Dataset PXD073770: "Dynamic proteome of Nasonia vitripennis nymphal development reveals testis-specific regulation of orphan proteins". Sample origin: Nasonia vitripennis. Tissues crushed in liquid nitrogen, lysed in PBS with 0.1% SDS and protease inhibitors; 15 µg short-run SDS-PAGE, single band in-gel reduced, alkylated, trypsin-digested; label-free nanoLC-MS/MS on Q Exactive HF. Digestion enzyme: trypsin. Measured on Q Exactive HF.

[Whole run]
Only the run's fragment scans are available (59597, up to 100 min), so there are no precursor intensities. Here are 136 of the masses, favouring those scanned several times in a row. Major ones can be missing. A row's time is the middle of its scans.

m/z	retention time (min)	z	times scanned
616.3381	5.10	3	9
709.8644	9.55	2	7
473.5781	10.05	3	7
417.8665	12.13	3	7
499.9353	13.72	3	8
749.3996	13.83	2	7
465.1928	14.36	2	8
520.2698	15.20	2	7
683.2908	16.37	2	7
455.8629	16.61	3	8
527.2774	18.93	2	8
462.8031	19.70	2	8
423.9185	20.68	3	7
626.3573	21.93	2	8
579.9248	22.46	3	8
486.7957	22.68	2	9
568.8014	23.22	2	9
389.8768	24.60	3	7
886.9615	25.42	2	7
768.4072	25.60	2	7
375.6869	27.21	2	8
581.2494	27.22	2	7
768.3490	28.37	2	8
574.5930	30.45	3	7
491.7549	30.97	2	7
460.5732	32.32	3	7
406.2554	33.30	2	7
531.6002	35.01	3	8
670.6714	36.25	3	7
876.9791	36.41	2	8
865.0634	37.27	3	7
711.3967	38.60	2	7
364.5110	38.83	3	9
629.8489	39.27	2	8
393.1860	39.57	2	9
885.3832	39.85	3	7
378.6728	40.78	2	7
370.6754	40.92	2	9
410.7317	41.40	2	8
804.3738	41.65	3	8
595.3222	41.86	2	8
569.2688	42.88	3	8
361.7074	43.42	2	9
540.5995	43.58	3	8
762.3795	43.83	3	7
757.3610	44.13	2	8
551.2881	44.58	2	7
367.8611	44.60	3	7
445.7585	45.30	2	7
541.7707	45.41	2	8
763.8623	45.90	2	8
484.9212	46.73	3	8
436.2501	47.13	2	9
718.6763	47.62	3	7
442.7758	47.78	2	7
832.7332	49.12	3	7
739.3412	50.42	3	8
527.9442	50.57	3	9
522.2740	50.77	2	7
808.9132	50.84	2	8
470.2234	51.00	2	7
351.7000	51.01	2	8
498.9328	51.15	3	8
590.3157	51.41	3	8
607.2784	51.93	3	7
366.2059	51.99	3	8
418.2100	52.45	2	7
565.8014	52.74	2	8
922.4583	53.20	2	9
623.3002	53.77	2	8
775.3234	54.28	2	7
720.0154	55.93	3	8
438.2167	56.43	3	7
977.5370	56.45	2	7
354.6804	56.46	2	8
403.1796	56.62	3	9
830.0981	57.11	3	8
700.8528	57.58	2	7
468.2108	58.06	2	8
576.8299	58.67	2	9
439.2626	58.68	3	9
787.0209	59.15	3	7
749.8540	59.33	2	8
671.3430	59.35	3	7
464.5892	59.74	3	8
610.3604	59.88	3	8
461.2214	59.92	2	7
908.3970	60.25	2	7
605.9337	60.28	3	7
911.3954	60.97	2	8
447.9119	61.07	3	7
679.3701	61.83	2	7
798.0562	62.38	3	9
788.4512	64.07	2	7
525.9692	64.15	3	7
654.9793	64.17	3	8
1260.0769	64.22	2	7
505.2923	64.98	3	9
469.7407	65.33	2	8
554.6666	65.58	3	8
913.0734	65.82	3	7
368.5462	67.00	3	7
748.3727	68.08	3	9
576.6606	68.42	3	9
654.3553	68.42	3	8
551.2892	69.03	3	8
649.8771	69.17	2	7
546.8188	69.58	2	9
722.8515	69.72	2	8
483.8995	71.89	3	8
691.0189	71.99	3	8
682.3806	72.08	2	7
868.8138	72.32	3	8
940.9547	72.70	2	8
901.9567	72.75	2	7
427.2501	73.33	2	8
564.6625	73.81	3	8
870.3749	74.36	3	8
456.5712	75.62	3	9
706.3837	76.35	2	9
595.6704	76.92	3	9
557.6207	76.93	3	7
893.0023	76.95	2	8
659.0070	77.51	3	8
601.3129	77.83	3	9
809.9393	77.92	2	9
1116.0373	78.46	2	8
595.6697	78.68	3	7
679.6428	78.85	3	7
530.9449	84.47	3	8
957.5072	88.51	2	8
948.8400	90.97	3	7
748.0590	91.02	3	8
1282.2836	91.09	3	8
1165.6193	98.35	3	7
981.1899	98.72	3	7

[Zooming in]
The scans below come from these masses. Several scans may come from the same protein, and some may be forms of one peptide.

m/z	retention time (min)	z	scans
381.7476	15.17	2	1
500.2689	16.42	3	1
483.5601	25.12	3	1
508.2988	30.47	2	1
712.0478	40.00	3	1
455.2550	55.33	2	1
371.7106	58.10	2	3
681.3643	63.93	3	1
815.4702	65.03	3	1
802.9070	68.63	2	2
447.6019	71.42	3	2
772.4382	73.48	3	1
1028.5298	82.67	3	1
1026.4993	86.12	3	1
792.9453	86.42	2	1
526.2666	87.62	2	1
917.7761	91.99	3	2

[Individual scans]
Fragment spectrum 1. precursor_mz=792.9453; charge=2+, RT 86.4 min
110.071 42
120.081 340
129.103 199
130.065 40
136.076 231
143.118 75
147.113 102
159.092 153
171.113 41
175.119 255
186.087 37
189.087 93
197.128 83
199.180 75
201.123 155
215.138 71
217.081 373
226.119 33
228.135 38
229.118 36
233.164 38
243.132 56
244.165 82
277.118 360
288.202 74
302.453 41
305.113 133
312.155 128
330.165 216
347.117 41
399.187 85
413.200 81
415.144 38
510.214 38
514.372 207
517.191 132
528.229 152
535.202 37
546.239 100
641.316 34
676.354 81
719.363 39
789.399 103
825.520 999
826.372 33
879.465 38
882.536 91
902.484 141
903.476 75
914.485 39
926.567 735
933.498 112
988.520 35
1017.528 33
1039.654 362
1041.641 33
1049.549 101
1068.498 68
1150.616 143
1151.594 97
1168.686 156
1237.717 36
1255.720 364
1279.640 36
Possible sequences:
- TDISELTPVDLLIR	0.99
From: DHHA2 domain-containing protein (A0A7M7Q632)
Annotation:
110.071 42 none
120.081 340 none
129.103 199 none
130.065 40 none
136.076 231 none
143.118 75 none
147.113 102 none
159.092 153 none
171.113 41 none
175.119 255 y1
186.087 37 none
189.087 93 a2
197.128 83 int. PV
199.180 75 none
201.123 155 int. IS
215.138 71 int. LT
217.081 373 b2
226.119 33 none
228.135 38 none
229.118 36 int. DI
233.164 38 none
243.132 56 int. EL
244.165 82 none
277.118 360 none
288.202 74 y2
302.453 41 none
305.113 133 none
312.155 128 b3-H2O
330.165 216 b3
347.117 41 none
399.187 85 b4-H2O
413.200 81 int. TPVD
415.144 38 none
510.214 38 none
514.372 207 y4
517.191 132 none
528.229 152 b5-H2O
535.202 37 none
546.239 100 b5
641.316 34 b6-H2O
676.354 81 none
719.363 39 none
789.399 103 none
825.520 999 y7
826.372 33 none
879.465 38 none
882.536 91 none
902.484 141 none
903.476 75 none
914.485 39 none
926.567 735 y8
933.498 112 none
988.520 35 none
1017.528 33 none
1039.654 362 y9
1041.641 33 none
1049.549 101 none
1068.498 68 none
1150.616 143 none
1151.594 97 none
1168.686 156 y10
1237.717 36 y11-H2O
1255.720 364 y11
1279.640 36 none

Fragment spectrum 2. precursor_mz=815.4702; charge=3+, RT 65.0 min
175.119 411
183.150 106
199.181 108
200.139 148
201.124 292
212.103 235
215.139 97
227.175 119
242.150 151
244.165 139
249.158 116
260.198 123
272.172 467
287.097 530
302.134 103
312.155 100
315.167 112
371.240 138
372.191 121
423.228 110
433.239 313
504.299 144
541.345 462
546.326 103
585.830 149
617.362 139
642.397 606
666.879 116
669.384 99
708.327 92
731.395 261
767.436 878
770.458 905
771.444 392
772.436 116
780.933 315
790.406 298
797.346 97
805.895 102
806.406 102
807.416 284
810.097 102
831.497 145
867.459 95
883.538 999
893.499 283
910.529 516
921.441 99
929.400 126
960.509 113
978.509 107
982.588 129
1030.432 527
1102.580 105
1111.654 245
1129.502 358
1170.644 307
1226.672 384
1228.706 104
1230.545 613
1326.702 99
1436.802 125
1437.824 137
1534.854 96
Possible sequences:
- KLLSKEPNPPIDEVIQTGIVPR as its M+1 isotope	0.99
From: Importin subunit alpha (100115840, A0A7M7G5U8)
Annotation:
175.119 411 y1
183.150 106 none
199.181 108 int. LL-CO
200.139 148 none
201.124 292 int. LS
212.103 235 int. PN
215.139 97 none
227.175 119 int. LL
242.150 151 int. IQ
244.165 139 none
249.158 116 none
260.198 123 none
272.172 467 y2
287.097 530 none
302.134 103 none
312.155 100 none
315.167 112 none
371.240 138 y3
372.191 121 none
423.228 110 none
433.239 313 none
504.299 144 b9++
541.345 462 y5
546.326 103 none
585.830 149 none
617.362 139 none
642.397 606 y6
666.879 116 b12++
669.384 99 none
708.327 92 none
731.395 261 b13++
767.436 878 y14++
770.458 905 y7
771.444 392 none
772.436 116 y21+++
780.933 315 b14++
790.406 298 none
797.346 97 none
805.895 102 none
806.406 102 none
807.416 284 none
810.097 102 none
831.497 145 none
867.459 95 none
883.538 999 y8
893.499 283 b8-NH3
910.529 516 b8
921.441 99 none
929.400 126 none
960.509 113 none
978.509 107 none
982.588 129 none
1030.432 527 none
1102.580 105 none
1111.654 245 y10
1129.502 358 none
1170.644 307 none
1226.672 384 y11
1228.706 104 none
1230.545 613 none
1326.702 99 none
1436.802 125 y13
1437.824 137 none
1534.854 96 none

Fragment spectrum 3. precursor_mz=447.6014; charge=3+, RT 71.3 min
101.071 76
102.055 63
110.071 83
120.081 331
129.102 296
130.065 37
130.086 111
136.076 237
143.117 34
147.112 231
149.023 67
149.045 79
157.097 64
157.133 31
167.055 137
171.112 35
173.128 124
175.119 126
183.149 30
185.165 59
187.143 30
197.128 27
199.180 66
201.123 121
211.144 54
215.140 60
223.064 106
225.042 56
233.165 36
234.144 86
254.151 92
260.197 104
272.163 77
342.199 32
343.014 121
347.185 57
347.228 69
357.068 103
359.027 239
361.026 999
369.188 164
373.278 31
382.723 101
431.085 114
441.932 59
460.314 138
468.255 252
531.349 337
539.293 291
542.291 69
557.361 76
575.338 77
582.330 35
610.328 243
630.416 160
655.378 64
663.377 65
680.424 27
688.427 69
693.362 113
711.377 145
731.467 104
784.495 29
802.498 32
Possible sequences:
- RPDVAATVASLLK	0.99
From: DHHA2 domain-containing protein (A0A7M7Q632)
Annotation:
101.071 76 none
102.055 63 none
110.071 83 none
120.081 331 none
129.102 296 y1-H2O
130.065 37 none
130.086 111 y1-NH3
136.076 237 none
143.117 34 none
147.112 231 y1
149.023 67 none
149.045 79 none
157.097 64 none
157.133 31 none
167.055 137 none
171.112 35 none
173.128 124 none
175.119 126 none
183.149 30 none
185.165 59 none
187.143 30 y3++
197.128 27 none
199.180 66 none
201.123 121 none
211.144 54 none
215.140 60 none
223.064 106 none
225.042 56 none
233.165 36 none
234.144 86 none
254.151 92 none
260.197 104 y2
272.163 77 none
342.199 32 none
343.014 121 none
347.185 57 b7-H2O++
347.228 69 none
357.068 103 none
359.027 239 none
361.026 999 none
369.188 164 b3
373.278 31 y3
382.723 101 none
431.085 114 none
441.932 59 none
460.314 138 y4
468.255 252 b4
531.349 337 y5
539.293 291 b5
542.291 69 none
557.361 76 none
575.338 77 none
582.330 35 a6
610.328 243 b6
630.416 160 y6
655.378 64 none
663.377 65 none
680.424 27 none
688.427 69 none
693.362 113 b7-H2O
711.377 145 b7
731.467 104 y7
784.495 29 y8-H2O
802.498 32 y8

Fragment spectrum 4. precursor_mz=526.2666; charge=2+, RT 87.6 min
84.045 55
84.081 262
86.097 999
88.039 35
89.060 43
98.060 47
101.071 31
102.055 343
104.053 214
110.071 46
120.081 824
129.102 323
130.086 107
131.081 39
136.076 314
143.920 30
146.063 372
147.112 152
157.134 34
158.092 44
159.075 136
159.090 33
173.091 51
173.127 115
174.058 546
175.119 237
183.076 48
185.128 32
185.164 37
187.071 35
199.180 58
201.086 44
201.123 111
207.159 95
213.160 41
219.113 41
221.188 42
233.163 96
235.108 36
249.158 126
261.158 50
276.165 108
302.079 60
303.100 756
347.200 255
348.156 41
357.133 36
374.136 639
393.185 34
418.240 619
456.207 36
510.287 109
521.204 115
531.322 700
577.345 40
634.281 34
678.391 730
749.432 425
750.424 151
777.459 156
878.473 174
Possible sequences:
- [Acetyl]-MEAFLAATR	0.99
From: DHHA2 domain-containing protein (A0A7M7Q632)
Annotation:
84.045 55 imm E-H2O
84.081 262 none
86.097 999 imm L/I
88.039 35 none
89.060 43 none
98.060 47 none
101.071 31 none
102.055 343 imm E
104.053 214 imm M
110.071 46 none
120.081 824 imm F
129.102 323 none
130.086 107 none
131.081 39 none
136.076 314 none
143.920 30 none
146.063 372 a1
147.112 152 none
157.134 34 int. LA-CO
158.092 44 y1-NH3
159.075 136 none
159.090 33 none
173.091 51 int. AT
173.127 115 none
174.058 546 b1
175.119 237 y1
183.076 48 int. EA-H2O
185.128 32 int. LA
185.164 37 none
187.071 35 none
199.180 58 none
201.086 44 int. EA
201.123 111 none
207.159 95 none
213.160 41 none
219.113 41 int. AF
221.188 42 none
233.163 96 int. FL-CO
235.108 36 none
249.158 126 none
261.158 50 int. FL
276.165 108 y2
302.079 60 none
303.100 756 b2
347.200 255 y3
348.156 41 int. EAF
357.133 36 none
374.136 639 b3
393.185 34 none
418.240 619 y4
456.207 36 none
510.287 109 none
521.204 115 b4
531.322 700 y5
577.345 40 none
634.281 34 none
678.391 730 y6
749.432 425 y7
750.424 151 none
777.459 156 none
878.473 174 y8

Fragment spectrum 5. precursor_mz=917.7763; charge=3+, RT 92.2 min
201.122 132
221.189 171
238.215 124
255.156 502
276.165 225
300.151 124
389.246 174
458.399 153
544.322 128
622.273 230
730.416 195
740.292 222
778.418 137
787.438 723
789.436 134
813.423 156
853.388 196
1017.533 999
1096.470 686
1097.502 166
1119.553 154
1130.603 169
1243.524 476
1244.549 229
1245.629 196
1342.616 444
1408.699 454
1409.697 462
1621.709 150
Possible sequences: none found

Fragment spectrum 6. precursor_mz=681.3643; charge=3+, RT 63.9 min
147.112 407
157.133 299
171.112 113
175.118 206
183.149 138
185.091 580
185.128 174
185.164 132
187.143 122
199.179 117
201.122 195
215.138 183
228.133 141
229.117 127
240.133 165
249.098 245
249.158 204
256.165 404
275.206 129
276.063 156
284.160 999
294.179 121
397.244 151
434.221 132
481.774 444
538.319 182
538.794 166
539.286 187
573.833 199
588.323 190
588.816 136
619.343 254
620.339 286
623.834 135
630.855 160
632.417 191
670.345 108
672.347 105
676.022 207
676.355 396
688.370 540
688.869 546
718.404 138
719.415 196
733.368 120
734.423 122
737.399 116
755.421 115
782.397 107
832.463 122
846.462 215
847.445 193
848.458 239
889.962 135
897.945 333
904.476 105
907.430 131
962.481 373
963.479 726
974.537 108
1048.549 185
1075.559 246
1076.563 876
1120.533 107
Possible sequences: no peptide assigned

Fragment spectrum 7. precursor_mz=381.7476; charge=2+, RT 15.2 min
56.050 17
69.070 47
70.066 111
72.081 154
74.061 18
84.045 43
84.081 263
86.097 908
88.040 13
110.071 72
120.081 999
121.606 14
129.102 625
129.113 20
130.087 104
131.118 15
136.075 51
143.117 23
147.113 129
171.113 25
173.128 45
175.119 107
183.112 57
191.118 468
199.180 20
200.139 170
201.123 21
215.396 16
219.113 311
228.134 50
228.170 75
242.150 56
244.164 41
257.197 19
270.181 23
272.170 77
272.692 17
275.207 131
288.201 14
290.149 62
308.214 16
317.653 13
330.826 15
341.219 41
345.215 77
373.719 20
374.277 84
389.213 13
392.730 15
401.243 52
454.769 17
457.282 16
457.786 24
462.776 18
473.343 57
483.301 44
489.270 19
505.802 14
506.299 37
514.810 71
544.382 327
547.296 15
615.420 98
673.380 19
Possible sequences:
- FAAVVKK	0.99
From: Signal recognition particle 54 kDa protein (A0A7M7QI41)
Annotation:
56.050 17 none
69.070 47 none
70.066 111 none
72.081 154 imm V
74.061 18 none
84.045 43 none
84.081 263 imm K-NH3
86.097 908 none
88.040 13 none
110.071 72 none
120.081 999 imm F
121.606 14 none
129.102 625 y1-H2O
129.113 20 none
130.087 104 y1-NH3
131.118 15 none
136.075 51 none
143.117 23 int. AV-CO
147.113 129 y1
171.113 25 int. AV
173.128 45 none
175.119 107 none
183.112 57 none
191.118 468 a2
199.180 20 none
200.139 170 none
201.123 21 none
215.396 16 none
219.113 311 b2
228.134 50 none
228.170 75 int. VK
242.150 56 int. AAV
244.164 41 none
257.197 19 y2-H2O
270.181 23 int. AVV
272.170 77 none
272.692 17 y5++
275.207 131 y2
288.201 14 none
290.149 62 b3
308.214 16 y6++
317.653 13 none
330.826 15 none
341.219 41 int. AAVV
345.215 77 none
373.719 20 none
374.277 84 y3
389.213 13 b4
392.730 15 none
401.243 52 none
454.769 17 none
457.282 16 none
457.786 24 none
462.776 18 none
473.343 57 y4
483.301 44 none
489.270 19 none
505.802 14 none
506.299 37 none
514.810 71 none
544.382 327 y5
547.296 15 none
615.420 98 y6
673.380 19 none

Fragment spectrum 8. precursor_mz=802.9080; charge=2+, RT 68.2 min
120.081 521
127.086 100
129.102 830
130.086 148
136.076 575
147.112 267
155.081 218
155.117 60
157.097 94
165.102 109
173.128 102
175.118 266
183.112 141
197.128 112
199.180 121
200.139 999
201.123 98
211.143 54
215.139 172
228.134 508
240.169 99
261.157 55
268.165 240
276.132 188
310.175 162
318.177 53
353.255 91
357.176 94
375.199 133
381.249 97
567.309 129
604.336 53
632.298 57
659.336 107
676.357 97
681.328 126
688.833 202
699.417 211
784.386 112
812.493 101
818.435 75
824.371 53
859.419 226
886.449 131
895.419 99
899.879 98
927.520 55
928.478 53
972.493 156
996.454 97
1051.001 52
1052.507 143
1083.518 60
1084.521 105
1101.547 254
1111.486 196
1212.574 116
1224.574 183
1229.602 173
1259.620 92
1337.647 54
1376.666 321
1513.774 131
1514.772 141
Possible sequences:
- GPILIDTANFSEEAK	0.90
From: DHHA2 domain-containing protein (A0A7M7Q632)
Annotation:
120.081 521 imm F
127.086 100 a2
129.102 830 y1-H2O
130.086 148 y1-NH3
136.076 575 none
147.112 267 y1
155.081 218 b2
155.117 60 none
157.097 94 none
165.102 109 none
173.128 102 none
175.118 266 none
183.112 141 none
197.128 112 none
199.180 121 none
200.139 999 y2-H2O
201.123 98 y2-NH3
211.143 54 none
215.139 172 none
228.134 508 none
240.169 99 a3
261.157 55 none
268.165 240 b3
276.132 188 none
310.175 162 none
318.177 53 none
353.255 91 a4
357.176 94 none
375.199 133 none
381.249 97 b4
567.309 129 none
604.336 53 none
632.298 57 none
659.336 107 none
676.357 97 none
681.328 126 none
688.833 202 none
699.417 211 none
784.386 112 none
812.493 101 none
818.435 75 none
824.371 53 y7
859.419 226 none
886.449 131 none
895.419 99 y8
899.879 98 none
927.520 55 none
928.478 53 none
972.493 156 none
996.454 97 y9
1051.001 52 none
1052.507 143 none
1083.518 60 none
1084.521 105 none
1101.547 254 none
1111.486 196 y10
1212.574 116 none
1224.574 183 y11
1229.602 173 none
1259.620 92 none
1337.647 54 y12
1376.666 321 none
1513.774 131 none
1514.772 141 none
Further peaks fit a co-eluting peptide: NIFQEIYEKEYK, 2+, precursor 802.41. Ions: 228.134 (b2) | 310.175 (y2) | 375.199 (b3) | 567.309 (y4) | 632.298 (b5) | 859.419 (y6) | 1101.547 (y8) | 1229.602 (y9) | 1376.666 (y10)

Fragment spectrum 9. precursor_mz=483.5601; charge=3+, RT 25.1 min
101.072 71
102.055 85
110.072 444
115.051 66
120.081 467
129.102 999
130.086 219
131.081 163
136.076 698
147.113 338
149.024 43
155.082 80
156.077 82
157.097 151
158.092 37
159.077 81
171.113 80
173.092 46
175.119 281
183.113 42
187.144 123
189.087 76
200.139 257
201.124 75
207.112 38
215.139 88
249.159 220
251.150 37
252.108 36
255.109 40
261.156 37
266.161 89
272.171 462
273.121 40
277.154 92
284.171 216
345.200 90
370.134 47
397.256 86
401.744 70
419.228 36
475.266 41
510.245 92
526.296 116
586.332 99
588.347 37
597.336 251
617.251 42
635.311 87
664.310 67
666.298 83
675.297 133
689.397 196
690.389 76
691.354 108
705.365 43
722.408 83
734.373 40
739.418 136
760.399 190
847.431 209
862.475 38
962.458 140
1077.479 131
Possible sequences:
- VGGGTDDSYAELHK	0.99
From: ubiquitinyl hydrolase 1 (100118027, A0A7M7G4C3)
Annotation:
101.072 71 none
102.055 85 imm E
110.072 444 imm H
115.051 66 int. GG
120.081 467 none
129.102 999 a2
130.086 219 y1-NH3
131.081 163 int. GT-CO
136.076 698 imm Y
147.113 338 y1
149.024 43 none
155.082 80 none
156.077 82 none
157.097 151 b2
158.092 37 none
159.077 81 int. GT
171.113 80 none
173.092 46 none
175.119 281 none
183.113 42 none
187.144 123 none
189.087 76 none
200.139 257 none
201.124 75 none
207.112 38 none
215.139 88 none
249.159 220 none
251.150 37 int. LH
252.108 36 none
255.109 40 none
261.156 37 none
266.161 89 y2-H2O
272.171 462 none
273.121 40 int. GGGT
277.154 92 none
284.171 216 y2
345.200 90 none
370.134 47 none
397.256 86 y3
401.744 70 none
419.228 36 none
475.266 41 none
510.245 92 none
526.296 116 y4
586.332 99 none
588.347 37 none
597.336 251 y5
617.251 42 none
635.311 87 none
664.310 67 none
666.298 83 y13-H2O++
675.297 133 y13++
689.397 196 none
690.389 76 none
691.354 108 none
705.365 43 none
722.408 83 none
734.373 40 none
739.418 136 none
760.399 190 y6
847.431 209 y7
862.475 38 none
962.458 140 y8
1077.479 131 y9

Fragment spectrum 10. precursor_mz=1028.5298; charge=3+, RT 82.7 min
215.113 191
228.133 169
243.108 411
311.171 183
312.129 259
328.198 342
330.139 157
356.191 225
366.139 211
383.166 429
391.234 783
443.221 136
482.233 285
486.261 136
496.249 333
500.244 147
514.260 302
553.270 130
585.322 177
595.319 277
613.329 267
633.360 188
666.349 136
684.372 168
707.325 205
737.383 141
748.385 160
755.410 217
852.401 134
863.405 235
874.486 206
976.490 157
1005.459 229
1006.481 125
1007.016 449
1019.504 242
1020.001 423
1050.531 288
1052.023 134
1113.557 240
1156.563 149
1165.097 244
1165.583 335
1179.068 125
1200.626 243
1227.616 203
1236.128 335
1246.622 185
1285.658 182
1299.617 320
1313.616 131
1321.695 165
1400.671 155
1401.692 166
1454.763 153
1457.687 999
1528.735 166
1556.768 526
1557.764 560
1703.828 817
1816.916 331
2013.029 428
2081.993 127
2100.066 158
Possible sequences:
- GGGALSAVAATQSPVIFVGTGEHIDDLEPFK	0.99
From: Signal recognition particle 54 kDa protein (A0A7M7QI41)
Annotation:
215.113 191 a4
228.133 169 none
243.108 411 b4
311.171 183 none
312.129 259 none
328.198 342 a5
330.139 157 none
356.191 225 b5
366.139 211 none
383.166 429 none
391.234 783 y3
443.221 136 b6
482.233 285 none
486.261 136 none
496.249 333 b7-H2O
500.244 147 none
514.260 302 b7
553.270 130 none
585.322 177 none
595.319 277 b8-H2O
613.329 267 b8
633.360 188 y5
666.349 136 b9-H2O
684.372 168 b9
707.325 205 none
737.383 141 b10-H2O
748.385 160 y6
755.410 217 b10
852.401 134 none
863.405 235 y7
874.486 206 none
976.490 157 y8
1005.459 229 none
1006.481 125 none
1007.016 449 y18++
1019.504 242 none
1020.001 423 none
1050.531 288 y19++
1052.023 134 none
1113.557 240 y9
1156.563 149 y21-NH3++
1165.097 244 y21++
1165.583 335 none
1179.068 125 none
1200.626 243 none
1227.616 203 y23-NH3++
1236.128 335 y23++
1246.622 185 none
1285.658 182 y24++
1299.617 320 y11
1313.616 131 none
1321.695 165 none
1400.671 155 y12
1401.692 166 none
1454.763 153 none
1457.687 999 y13
1528.735 166 none
1556.768 526 y14
1557.764 560 y14 isotope
1703.828 817 y15
1816.916 331 y16
2013.029 428 y18
2081.993 127 none
2100.066 158 y19

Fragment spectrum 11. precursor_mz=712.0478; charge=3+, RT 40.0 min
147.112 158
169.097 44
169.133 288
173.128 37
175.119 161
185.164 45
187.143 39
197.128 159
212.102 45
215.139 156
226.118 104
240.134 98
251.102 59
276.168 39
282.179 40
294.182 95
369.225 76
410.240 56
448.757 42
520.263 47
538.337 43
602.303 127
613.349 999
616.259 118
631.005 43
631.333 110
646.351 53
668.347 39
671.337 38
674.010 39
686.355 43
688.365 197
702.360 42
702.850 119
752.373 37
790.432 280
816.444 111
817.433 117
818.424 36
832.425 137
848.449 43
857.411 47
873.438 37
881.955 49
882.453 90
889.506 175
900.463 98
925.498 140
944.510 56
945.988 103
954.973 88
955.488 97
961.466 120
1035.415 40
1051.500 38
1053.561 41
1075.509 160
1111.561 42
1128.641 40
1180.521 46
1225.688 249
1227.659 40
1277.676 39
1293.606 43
Possible sequences:
- IEKEIQDSTSLVGEKESLK as its M+1 isotope	0.90
From: ubiquitinyl hydrolase 1 (100118027, A0A7M7G4C3)
Annotation:
147.112 158 y1
169.097 44 none
169.133 288 none
173.128 37 none
175.119 161 none
185.164 45 none
187.143 39 none
197.128 159 none
212.102 45 none
215.139 156 a2
226.118 104 none
240.134 98 none
251.102 59 none
276.168 39 none
282.179 40 none
294.182 95 none
369.225 76 none
410.240 56 none
448.757 42 none
520.263 47 none
538.337 43 none
602.303 127 none
613.349 999 b5
616.259 118 none
631.005 43 y17+++
631.333 110 none
646.351 53 none
668.347 39 none
671.337 38 none
674.010 39 none
686.355 43 none
688.365 197 none
702.360 42 none
702.850 119 none
752.373 37 y14-NH3++
790.432 280 y7
816.444 111 none
817.433 117 y15++
818.424 36 none
832.425 137 none
848.449 43 none
857.411 47 none
873.438 37 y16-NH3++
881.955 49 y16++
882.453 90 y16++ isotope
889.506 175 y8
900.463 98 none
925.498 140 none
944.510 56 none
945.988 103 y17++
954.973 88 none
955.488 97 none
961.466 120 none
1035.415 40 none
1051.500 38 none
1053.561 41 none
1075.509 160 none
1111.561 42 none
1128.641 40 none
1180.521 46 none
1225.688 249 none
1227.659 40 none
1277.676 39 y12
1293.606 43 none

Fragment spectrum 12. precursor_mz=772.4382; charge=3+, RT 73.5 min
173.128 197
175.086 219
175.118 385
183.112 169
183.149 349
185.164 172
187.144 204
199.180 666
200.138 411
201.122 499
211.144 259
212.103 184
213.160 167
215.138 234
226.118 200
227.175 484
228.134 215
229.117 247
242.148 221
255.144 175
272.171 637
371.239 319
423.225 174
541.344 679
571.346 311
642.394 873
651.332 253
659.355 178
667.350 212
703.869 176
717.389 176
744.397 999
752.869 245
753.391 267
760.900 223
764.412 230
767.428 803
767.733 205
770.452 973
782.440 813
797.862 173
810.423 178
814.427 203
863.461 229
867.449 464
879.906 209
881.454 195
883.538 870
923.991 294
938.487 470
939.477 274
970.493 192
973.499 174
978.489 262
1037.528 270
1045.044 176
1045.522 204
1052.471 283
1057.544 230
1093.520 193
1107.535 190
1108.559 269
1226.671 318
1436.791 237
Possible sequences:
- LLSKEPNPPIDEVIQTGIVPR	0.99
From: Importin subunit alpha (100115840, A0A7M7G5U8)
Annotation:
173.128 197 int. LS-CO
175.086 219 none
175.118 385 y1
183.112 169 int. LS-H2O
183.149 349 int. PI-CO
185.164 172 int. VI-CO
187.144 204 none
199.180 666 a2
200.138 411 none
201.122 499 int. LS
211.144 259 int. PI
212.103 184 int. PN
213.160 167 int. VI
215.138 234 none
226.118 200 none
227.175 484 b2
228.134 215 none
229.117 247 int. ID
242.148 221 int. IQ
255.144 175 y2-NH3
272.171 637 y2
371.239 319 y3
423.225 174 int. PPID
541.344 679 y5
571.346 311 b5
642.394 873 y6
651.332 253 int. PPIDEV
659.355 178 none
667.350 212 b12++
703.869 176 none
717.389 176 none
744.397 999 none
752.869 245 none
753.391 267 none
760.900 223 none
764.412 230 b14-H2O++
767.428 803 y14++
767.733 205 none
770.452 973 y7
782.440 813 b7
797.862 173 none
810.423 178 none
814.427 203 none
863.461 229 none
867.449 464 none
879.906 209 none
881.454 195 none
883.538 870 y8
923.991 294 none
938.487 470 none
939.477 274 none
970.493 192 none
973.499 174 none
978.489 262 none
1037.528 270 none
1045.044 176 none
1045.522 204 none
1052.471 283 none
1057.544 230 none
1093.520 193 none
1107.535 190 none
1108.559 269 none
1226.671 318 y11
1436.791 237 y13

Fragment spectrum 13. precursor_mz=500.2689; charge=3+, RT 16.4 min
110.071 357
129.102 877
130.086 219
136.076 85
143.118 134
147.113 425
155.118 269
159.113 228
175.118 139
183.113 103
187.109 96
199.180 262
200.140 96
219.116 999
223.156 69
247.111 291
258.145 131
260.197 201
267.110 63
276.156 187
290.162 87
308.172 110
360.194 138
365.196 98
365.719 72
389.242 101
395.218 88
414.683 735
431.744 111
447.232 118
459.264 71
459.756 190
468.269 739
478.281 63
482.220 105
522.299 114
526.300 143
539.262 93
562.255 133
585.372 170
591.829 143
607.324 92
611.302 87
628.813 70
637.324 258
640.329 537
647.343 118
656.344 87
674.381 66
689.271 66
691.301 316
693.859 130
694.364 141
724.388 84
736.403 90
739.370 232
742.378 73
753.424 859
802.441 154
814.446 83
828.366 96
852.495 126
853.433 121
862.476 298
Possible sequences: no confident match

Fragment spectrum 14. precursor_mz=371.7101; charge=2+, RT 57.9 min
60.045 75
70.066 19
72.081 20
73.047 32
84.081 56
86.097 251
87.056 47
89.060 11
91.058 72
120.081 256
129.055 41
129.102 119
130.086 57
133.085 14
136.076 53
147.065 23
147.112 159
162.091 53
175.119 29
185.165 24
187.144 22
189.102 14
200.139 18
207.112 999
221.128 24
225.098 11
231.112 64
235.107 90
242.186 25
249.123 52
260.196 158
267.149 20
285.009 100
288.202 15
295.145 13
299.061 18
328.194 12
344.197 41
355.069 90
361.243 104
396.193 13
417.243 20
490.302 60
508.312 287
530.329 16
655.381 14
Possible sequences: unassigned

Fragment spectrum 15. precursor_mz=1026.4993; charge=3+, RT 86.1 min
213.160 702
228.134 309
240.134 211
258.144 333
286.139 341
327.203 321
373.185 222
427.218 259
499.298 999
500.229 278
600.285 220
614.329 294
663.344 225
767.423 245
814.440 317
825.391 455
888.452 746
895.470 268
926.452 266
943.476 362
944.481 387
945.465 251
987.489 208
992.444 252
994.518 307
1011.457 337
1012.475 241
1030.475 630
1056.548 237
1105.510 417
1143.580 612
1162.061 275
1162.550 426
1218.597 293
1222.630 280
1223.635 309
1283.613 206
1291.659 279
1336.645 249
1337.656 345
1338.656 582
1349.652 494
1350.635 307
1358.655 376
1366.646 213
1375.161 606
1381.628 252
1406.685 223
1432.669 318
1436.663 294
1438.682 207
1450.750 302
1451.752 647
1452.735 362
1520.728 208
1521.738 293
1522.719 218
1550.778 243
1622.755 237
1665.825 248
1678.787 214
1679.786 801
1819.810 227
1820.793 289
Possible sequences:
- VLN[Deamidated]PSELINLYTC[Carbamidomethyl]AESQISNEYDFKK as its M+1 isotope	0.50
- VLNPSELINLYTC[Carbamidomethyl]AESQISNEYDFKK as its M+2 isotope	0.35
The extra dalton could be deamidation or an isotope peak.
From: Nuclear pore complex protein Nup133 (A0A7M7G4Z3)
Annotation, assuming the first:
213.160 702 b2
228.134 309 none
240.134 211 none
258.144 333 none
286.139 341 none
327.203 321 none
373.185 222 none
427.218 259 int. PSEL
499.298 999 none
500.229 278 none
600.285 220 none
614.329 294 none
663.344 225 none
767.423 245 none
814.440 317 none
825.391 455 none
888.452 746 none
895.470 268 none
926.452 266 none
943.476 362 none
944.481 387 none
945.465 251 none
987.489 208 none
992.444 252 none
994.518 307 none
1011.457 337 none
1012.475 241 y8-H2O
1030.475 630 y8
1056.548 237 none
1105.510 417 y18++
1143.580 612 y9
1162.061 275 y19++
1162.550 426 none
1218.597 293 y20++
1222.630 280 none
1223.635 309 none
1283.613 206 none
1291.659 279 none
1336.645 249 none
1337.656 345 none
1338.656 582 none
1349.652 494 none
1350.635 307 none
1358.655 376 y11
1366.646 213 y23-NH3++
1375.161 606 y23++
1381.628 252 none
1406.685 223 none
1432.669 318 y24++
1436.663 294 none
1438.682 207 none
1450.750 302 none
1451.752 647 none
1452.735 362 none
1520.728 208 none
1521.738 293 none
1522.719 218 none
1550.778 243 none
1622.755 237 none
1665.825 248 none
1678.787 214 none
1679.786 801 none
1819.810 227 y15
1820.793 289 none

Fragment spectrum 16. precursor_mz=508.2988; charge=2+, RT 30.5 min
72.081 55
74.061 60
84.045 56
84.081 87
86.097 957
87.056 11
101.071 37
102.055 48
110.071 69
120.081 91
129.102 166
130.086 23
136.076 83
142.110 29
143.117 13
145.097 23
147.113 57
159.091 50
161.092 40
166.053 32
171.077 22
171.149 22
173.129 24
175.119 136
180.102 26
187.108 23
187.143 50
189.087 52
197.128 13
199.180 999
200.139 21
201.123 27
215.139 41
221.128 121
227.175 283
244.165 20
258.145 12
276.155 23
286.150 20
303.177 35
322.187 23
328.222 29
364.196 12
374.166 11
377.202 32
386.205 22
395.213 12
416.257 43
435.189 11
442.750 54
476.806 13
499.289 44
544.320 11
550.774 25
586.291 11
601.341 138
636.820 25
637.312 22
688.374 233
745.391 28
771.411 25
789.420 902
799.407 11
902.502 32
Possible sequences:
- LITSGQLQR	0.99
From: ubiquitinyl hydrolase 1 (100118027, A0A7M7G4C3)
Annotation:
72.081 55 none
74.061 60 imm T
84.045 56 imm Q-NH3
84.081 87 none
86.097 957 imm L/I
87.056 11 none
101.071 37 imm Q
102.055 48 none
110.071 69 none
120.081 91 none
129.102 166 none
130.086 23 none
136.076 83 none
142.110 29 none
143.117 13 none
145.097 23 none
147.113 57 none
159.091 50 none
161.092 40 int. TS-CO
166.053 32 none
171.077 22 int. TS-H2O
171.149 22 none
173.129 24 none
175.119 136 y1
180.102 26 none
187.108 23 none
187.143 50 int. IT-CO
189.087 52 int. TS
197.128 13 int. IT-H2O
199.180 999 a2
200.139 21 none
201.123 27 none
215.139 41 int. IT
221.128 121 none
227.175 283 b2
244.165 20 none
258.145 12 none
276.155 23 none
286.150 20 y2-NH3
303.177 35 y2
322.187 23 none
328.222 29 b3
364.196 12 none
374.166 11 int. TSGQ
377.202 32 none
386.205 22 y7-H2O++
395.213 12 y7++
416.257 43 y3
435.189 11 none
442.750 54 y8-H2O++
476.806 13 none
499.289 44 precursor-H2O++
544.320 11 y4
550.774 25 none
586.291 11 none
601.341 138 y5
636.820 25 none
637.312 22 none
688.374 233 y6
745.391 28 none
771.411 25 y7-H2O
789.420 902 y7
799.407 11 none
902.502 32 y8

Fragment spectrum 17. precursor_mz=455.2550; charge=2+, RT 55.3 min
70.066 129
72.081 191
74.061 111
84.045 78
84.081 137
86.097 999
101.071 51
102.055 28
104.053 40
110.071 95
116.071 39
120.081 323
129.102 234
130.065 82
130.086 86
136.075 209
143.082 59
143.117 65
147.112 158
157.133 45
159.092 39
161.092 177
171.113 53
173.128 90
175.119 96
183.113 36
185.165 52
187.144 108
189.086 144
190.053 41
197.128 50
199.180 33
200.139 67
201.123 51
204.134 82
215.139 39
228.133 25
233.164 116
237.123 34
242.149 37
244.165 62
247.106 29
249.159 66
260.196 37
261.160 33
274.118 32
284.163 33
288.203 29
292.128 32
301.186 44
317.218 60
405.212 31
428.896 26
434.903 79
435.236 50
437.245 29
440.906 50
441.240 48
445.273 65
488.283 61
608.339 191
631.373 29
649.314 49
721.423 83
Possible sequences:
- TSIGSFLGK	0.99
From: Nuclear pore complex protein Nup133 (A0A7M7G4Z3)
Annotation:
70.066 129 none
72.081 191 none
74.061 111 a1
84.045 78 none
84.081 137 imm K-NH3
86.097 999 imm L/I
101.071 51 none
102.055 28 none
104.053 40 none
110.071 95 none
116.071 39 none
120.081 323 imm F
129.102 234 y1-H2O
130.065 82 none
130.086 86 y1-NH3
136.075 209 none
143.082 59 none
143.117 65 int. IG-CO
147.112 158 y1
157.133 45 none
159.092 39 none
161.092 177 a2
171.113 53 int. IG
173.128 90 int. SI-CO
175.119 96 none
183.113 36 int. SI-H2O
185.165 52 none
187.144 108 none
189.086 144 b2
190.053 41 none
197.128 50 none
199.180 33 none
200.139 67 none
201.123 51 int. SI
204.134 82 y2
215.139 39 none
228.133 25 none
233.164 116 int. FL-CO
237.123 34 none
242.149 37 none
244.165 62 none
247.106 29 none
249.159 66 none
260.196 37 none
261.160 33 int. FL
274.118 32 int. GSF-H2O
284.163 33 b3-H2O
288.203 29 none
292.128 32 int. GSF
301.186 44 none
317.218 60 y3
405.212 31 int. IGSF
428.896 26 none
434.903 79 none
435.236 50 none
437.245 29 none
440.906 50 none
441.240 48 none
445.273 65 none
488.283 61 none
608.339 191 y6
631.373 29 none
649.314 49 none
721.423 83 y7

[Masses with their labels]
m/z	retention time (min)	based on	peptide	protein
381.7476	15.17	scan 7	FAAVVKK	Signal recognition particle 54 kDa protein (A0A7M7QI41)
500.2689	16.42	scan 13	no label	-
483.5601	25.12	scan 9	VGGGTDDSYAELHK	ubiquitinyl hydrolase 1 (A0A7M7G4C3)
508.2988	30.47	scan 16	LITSGQLQR	ubiquitinyl hydrolase 1 (A0A7M7G4C3)
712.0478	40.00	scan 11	IEKEIQDSTSLVGEKESLK as its M+1 isotope	ubiquitinyl hydrolase 1 (A0A7M7G4C3)
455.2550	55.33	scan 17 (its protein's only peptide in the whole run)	TSIGSFLGK	Nuclear pore complex protein Nup133 (A0A7M7G4Z3) (rests on one peptide)
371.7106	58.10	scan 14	no label	-
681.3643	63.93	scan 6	no label	-
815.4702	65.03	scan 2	KLLSKEPNPPIDEVIQTGIVPR as its M+1 isotope	Importin subunit alpha (A0A7M7G5U8)
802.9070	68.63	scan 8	GPILIDTANFSEEAK	DHHA2 domain-containing protein (A0A7M7Q632)
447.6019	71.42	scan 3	RPDVAATVASLLK	DHHA2 domain-containing protein (A0A7M7Q632)
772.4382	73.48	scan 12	LLSKEPNPPIDEVIQTGIVPR	Importin subunit alpha (A0A7M7G5U8)
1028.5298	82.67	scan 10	GGGALSAVAATQSPVIFVGTGEHIDDLEPFK	Signal recognition particle 54 kDa protein (A0A7M7QI41)
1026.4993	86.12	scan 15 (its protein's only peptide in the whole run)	VLN[Deamidated]PSELINLYTC[Carbamidomethyl]AESQISNEYDFKK as its M+1 isotope (uncertain)	Nuclear pore complex protein Nup133 (A0A7M7G4Z3) (rests on one peptide)
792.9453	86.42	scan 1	TDISELTPVDLLIR	DHHA2 domain-containing protein (A0A7M7Q632)
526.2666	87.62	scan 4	[Acetyl]-MEAFLAATR	DHHA2 domain-containing protein (A0A7M7Q632)
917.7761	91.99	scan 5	no label	-

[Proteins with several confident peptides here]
- Scans 1, 3, 4 and 8: 4 peptides of DHHA2 domain-containing protein (A0A7M7Q632). These scans cover residues 1-9, 168-195 and 231-244 of its 369 residues.
- Scans 2 and 12: 2 peptides of Importin subunit alpha (100115840, A0A7M7G5U8). These scans cover residues 100-121 of its 531 residues.
- Scans 7 and 10: 2 peptides of Signal recognition particle 54 kDa protein (A0A7M7QI41). These scans cover residues 256-286 and 427-433 of its 506 residues.
- Scans 9, 11 and 16: 3 peptides of ubiquitinyl hydrolase 1 (100118027, A0A7M7G4C3). These scans cover residues 29-47, 140-153 and 170-178 of its 264 residues.
- Scans 15 and 17: 2 peptides of Nuclear pore complex protein Nup133 (A0A7M7G4Z3). These scans cover residues 4-12 and 1009-1034 of its 1135 residues.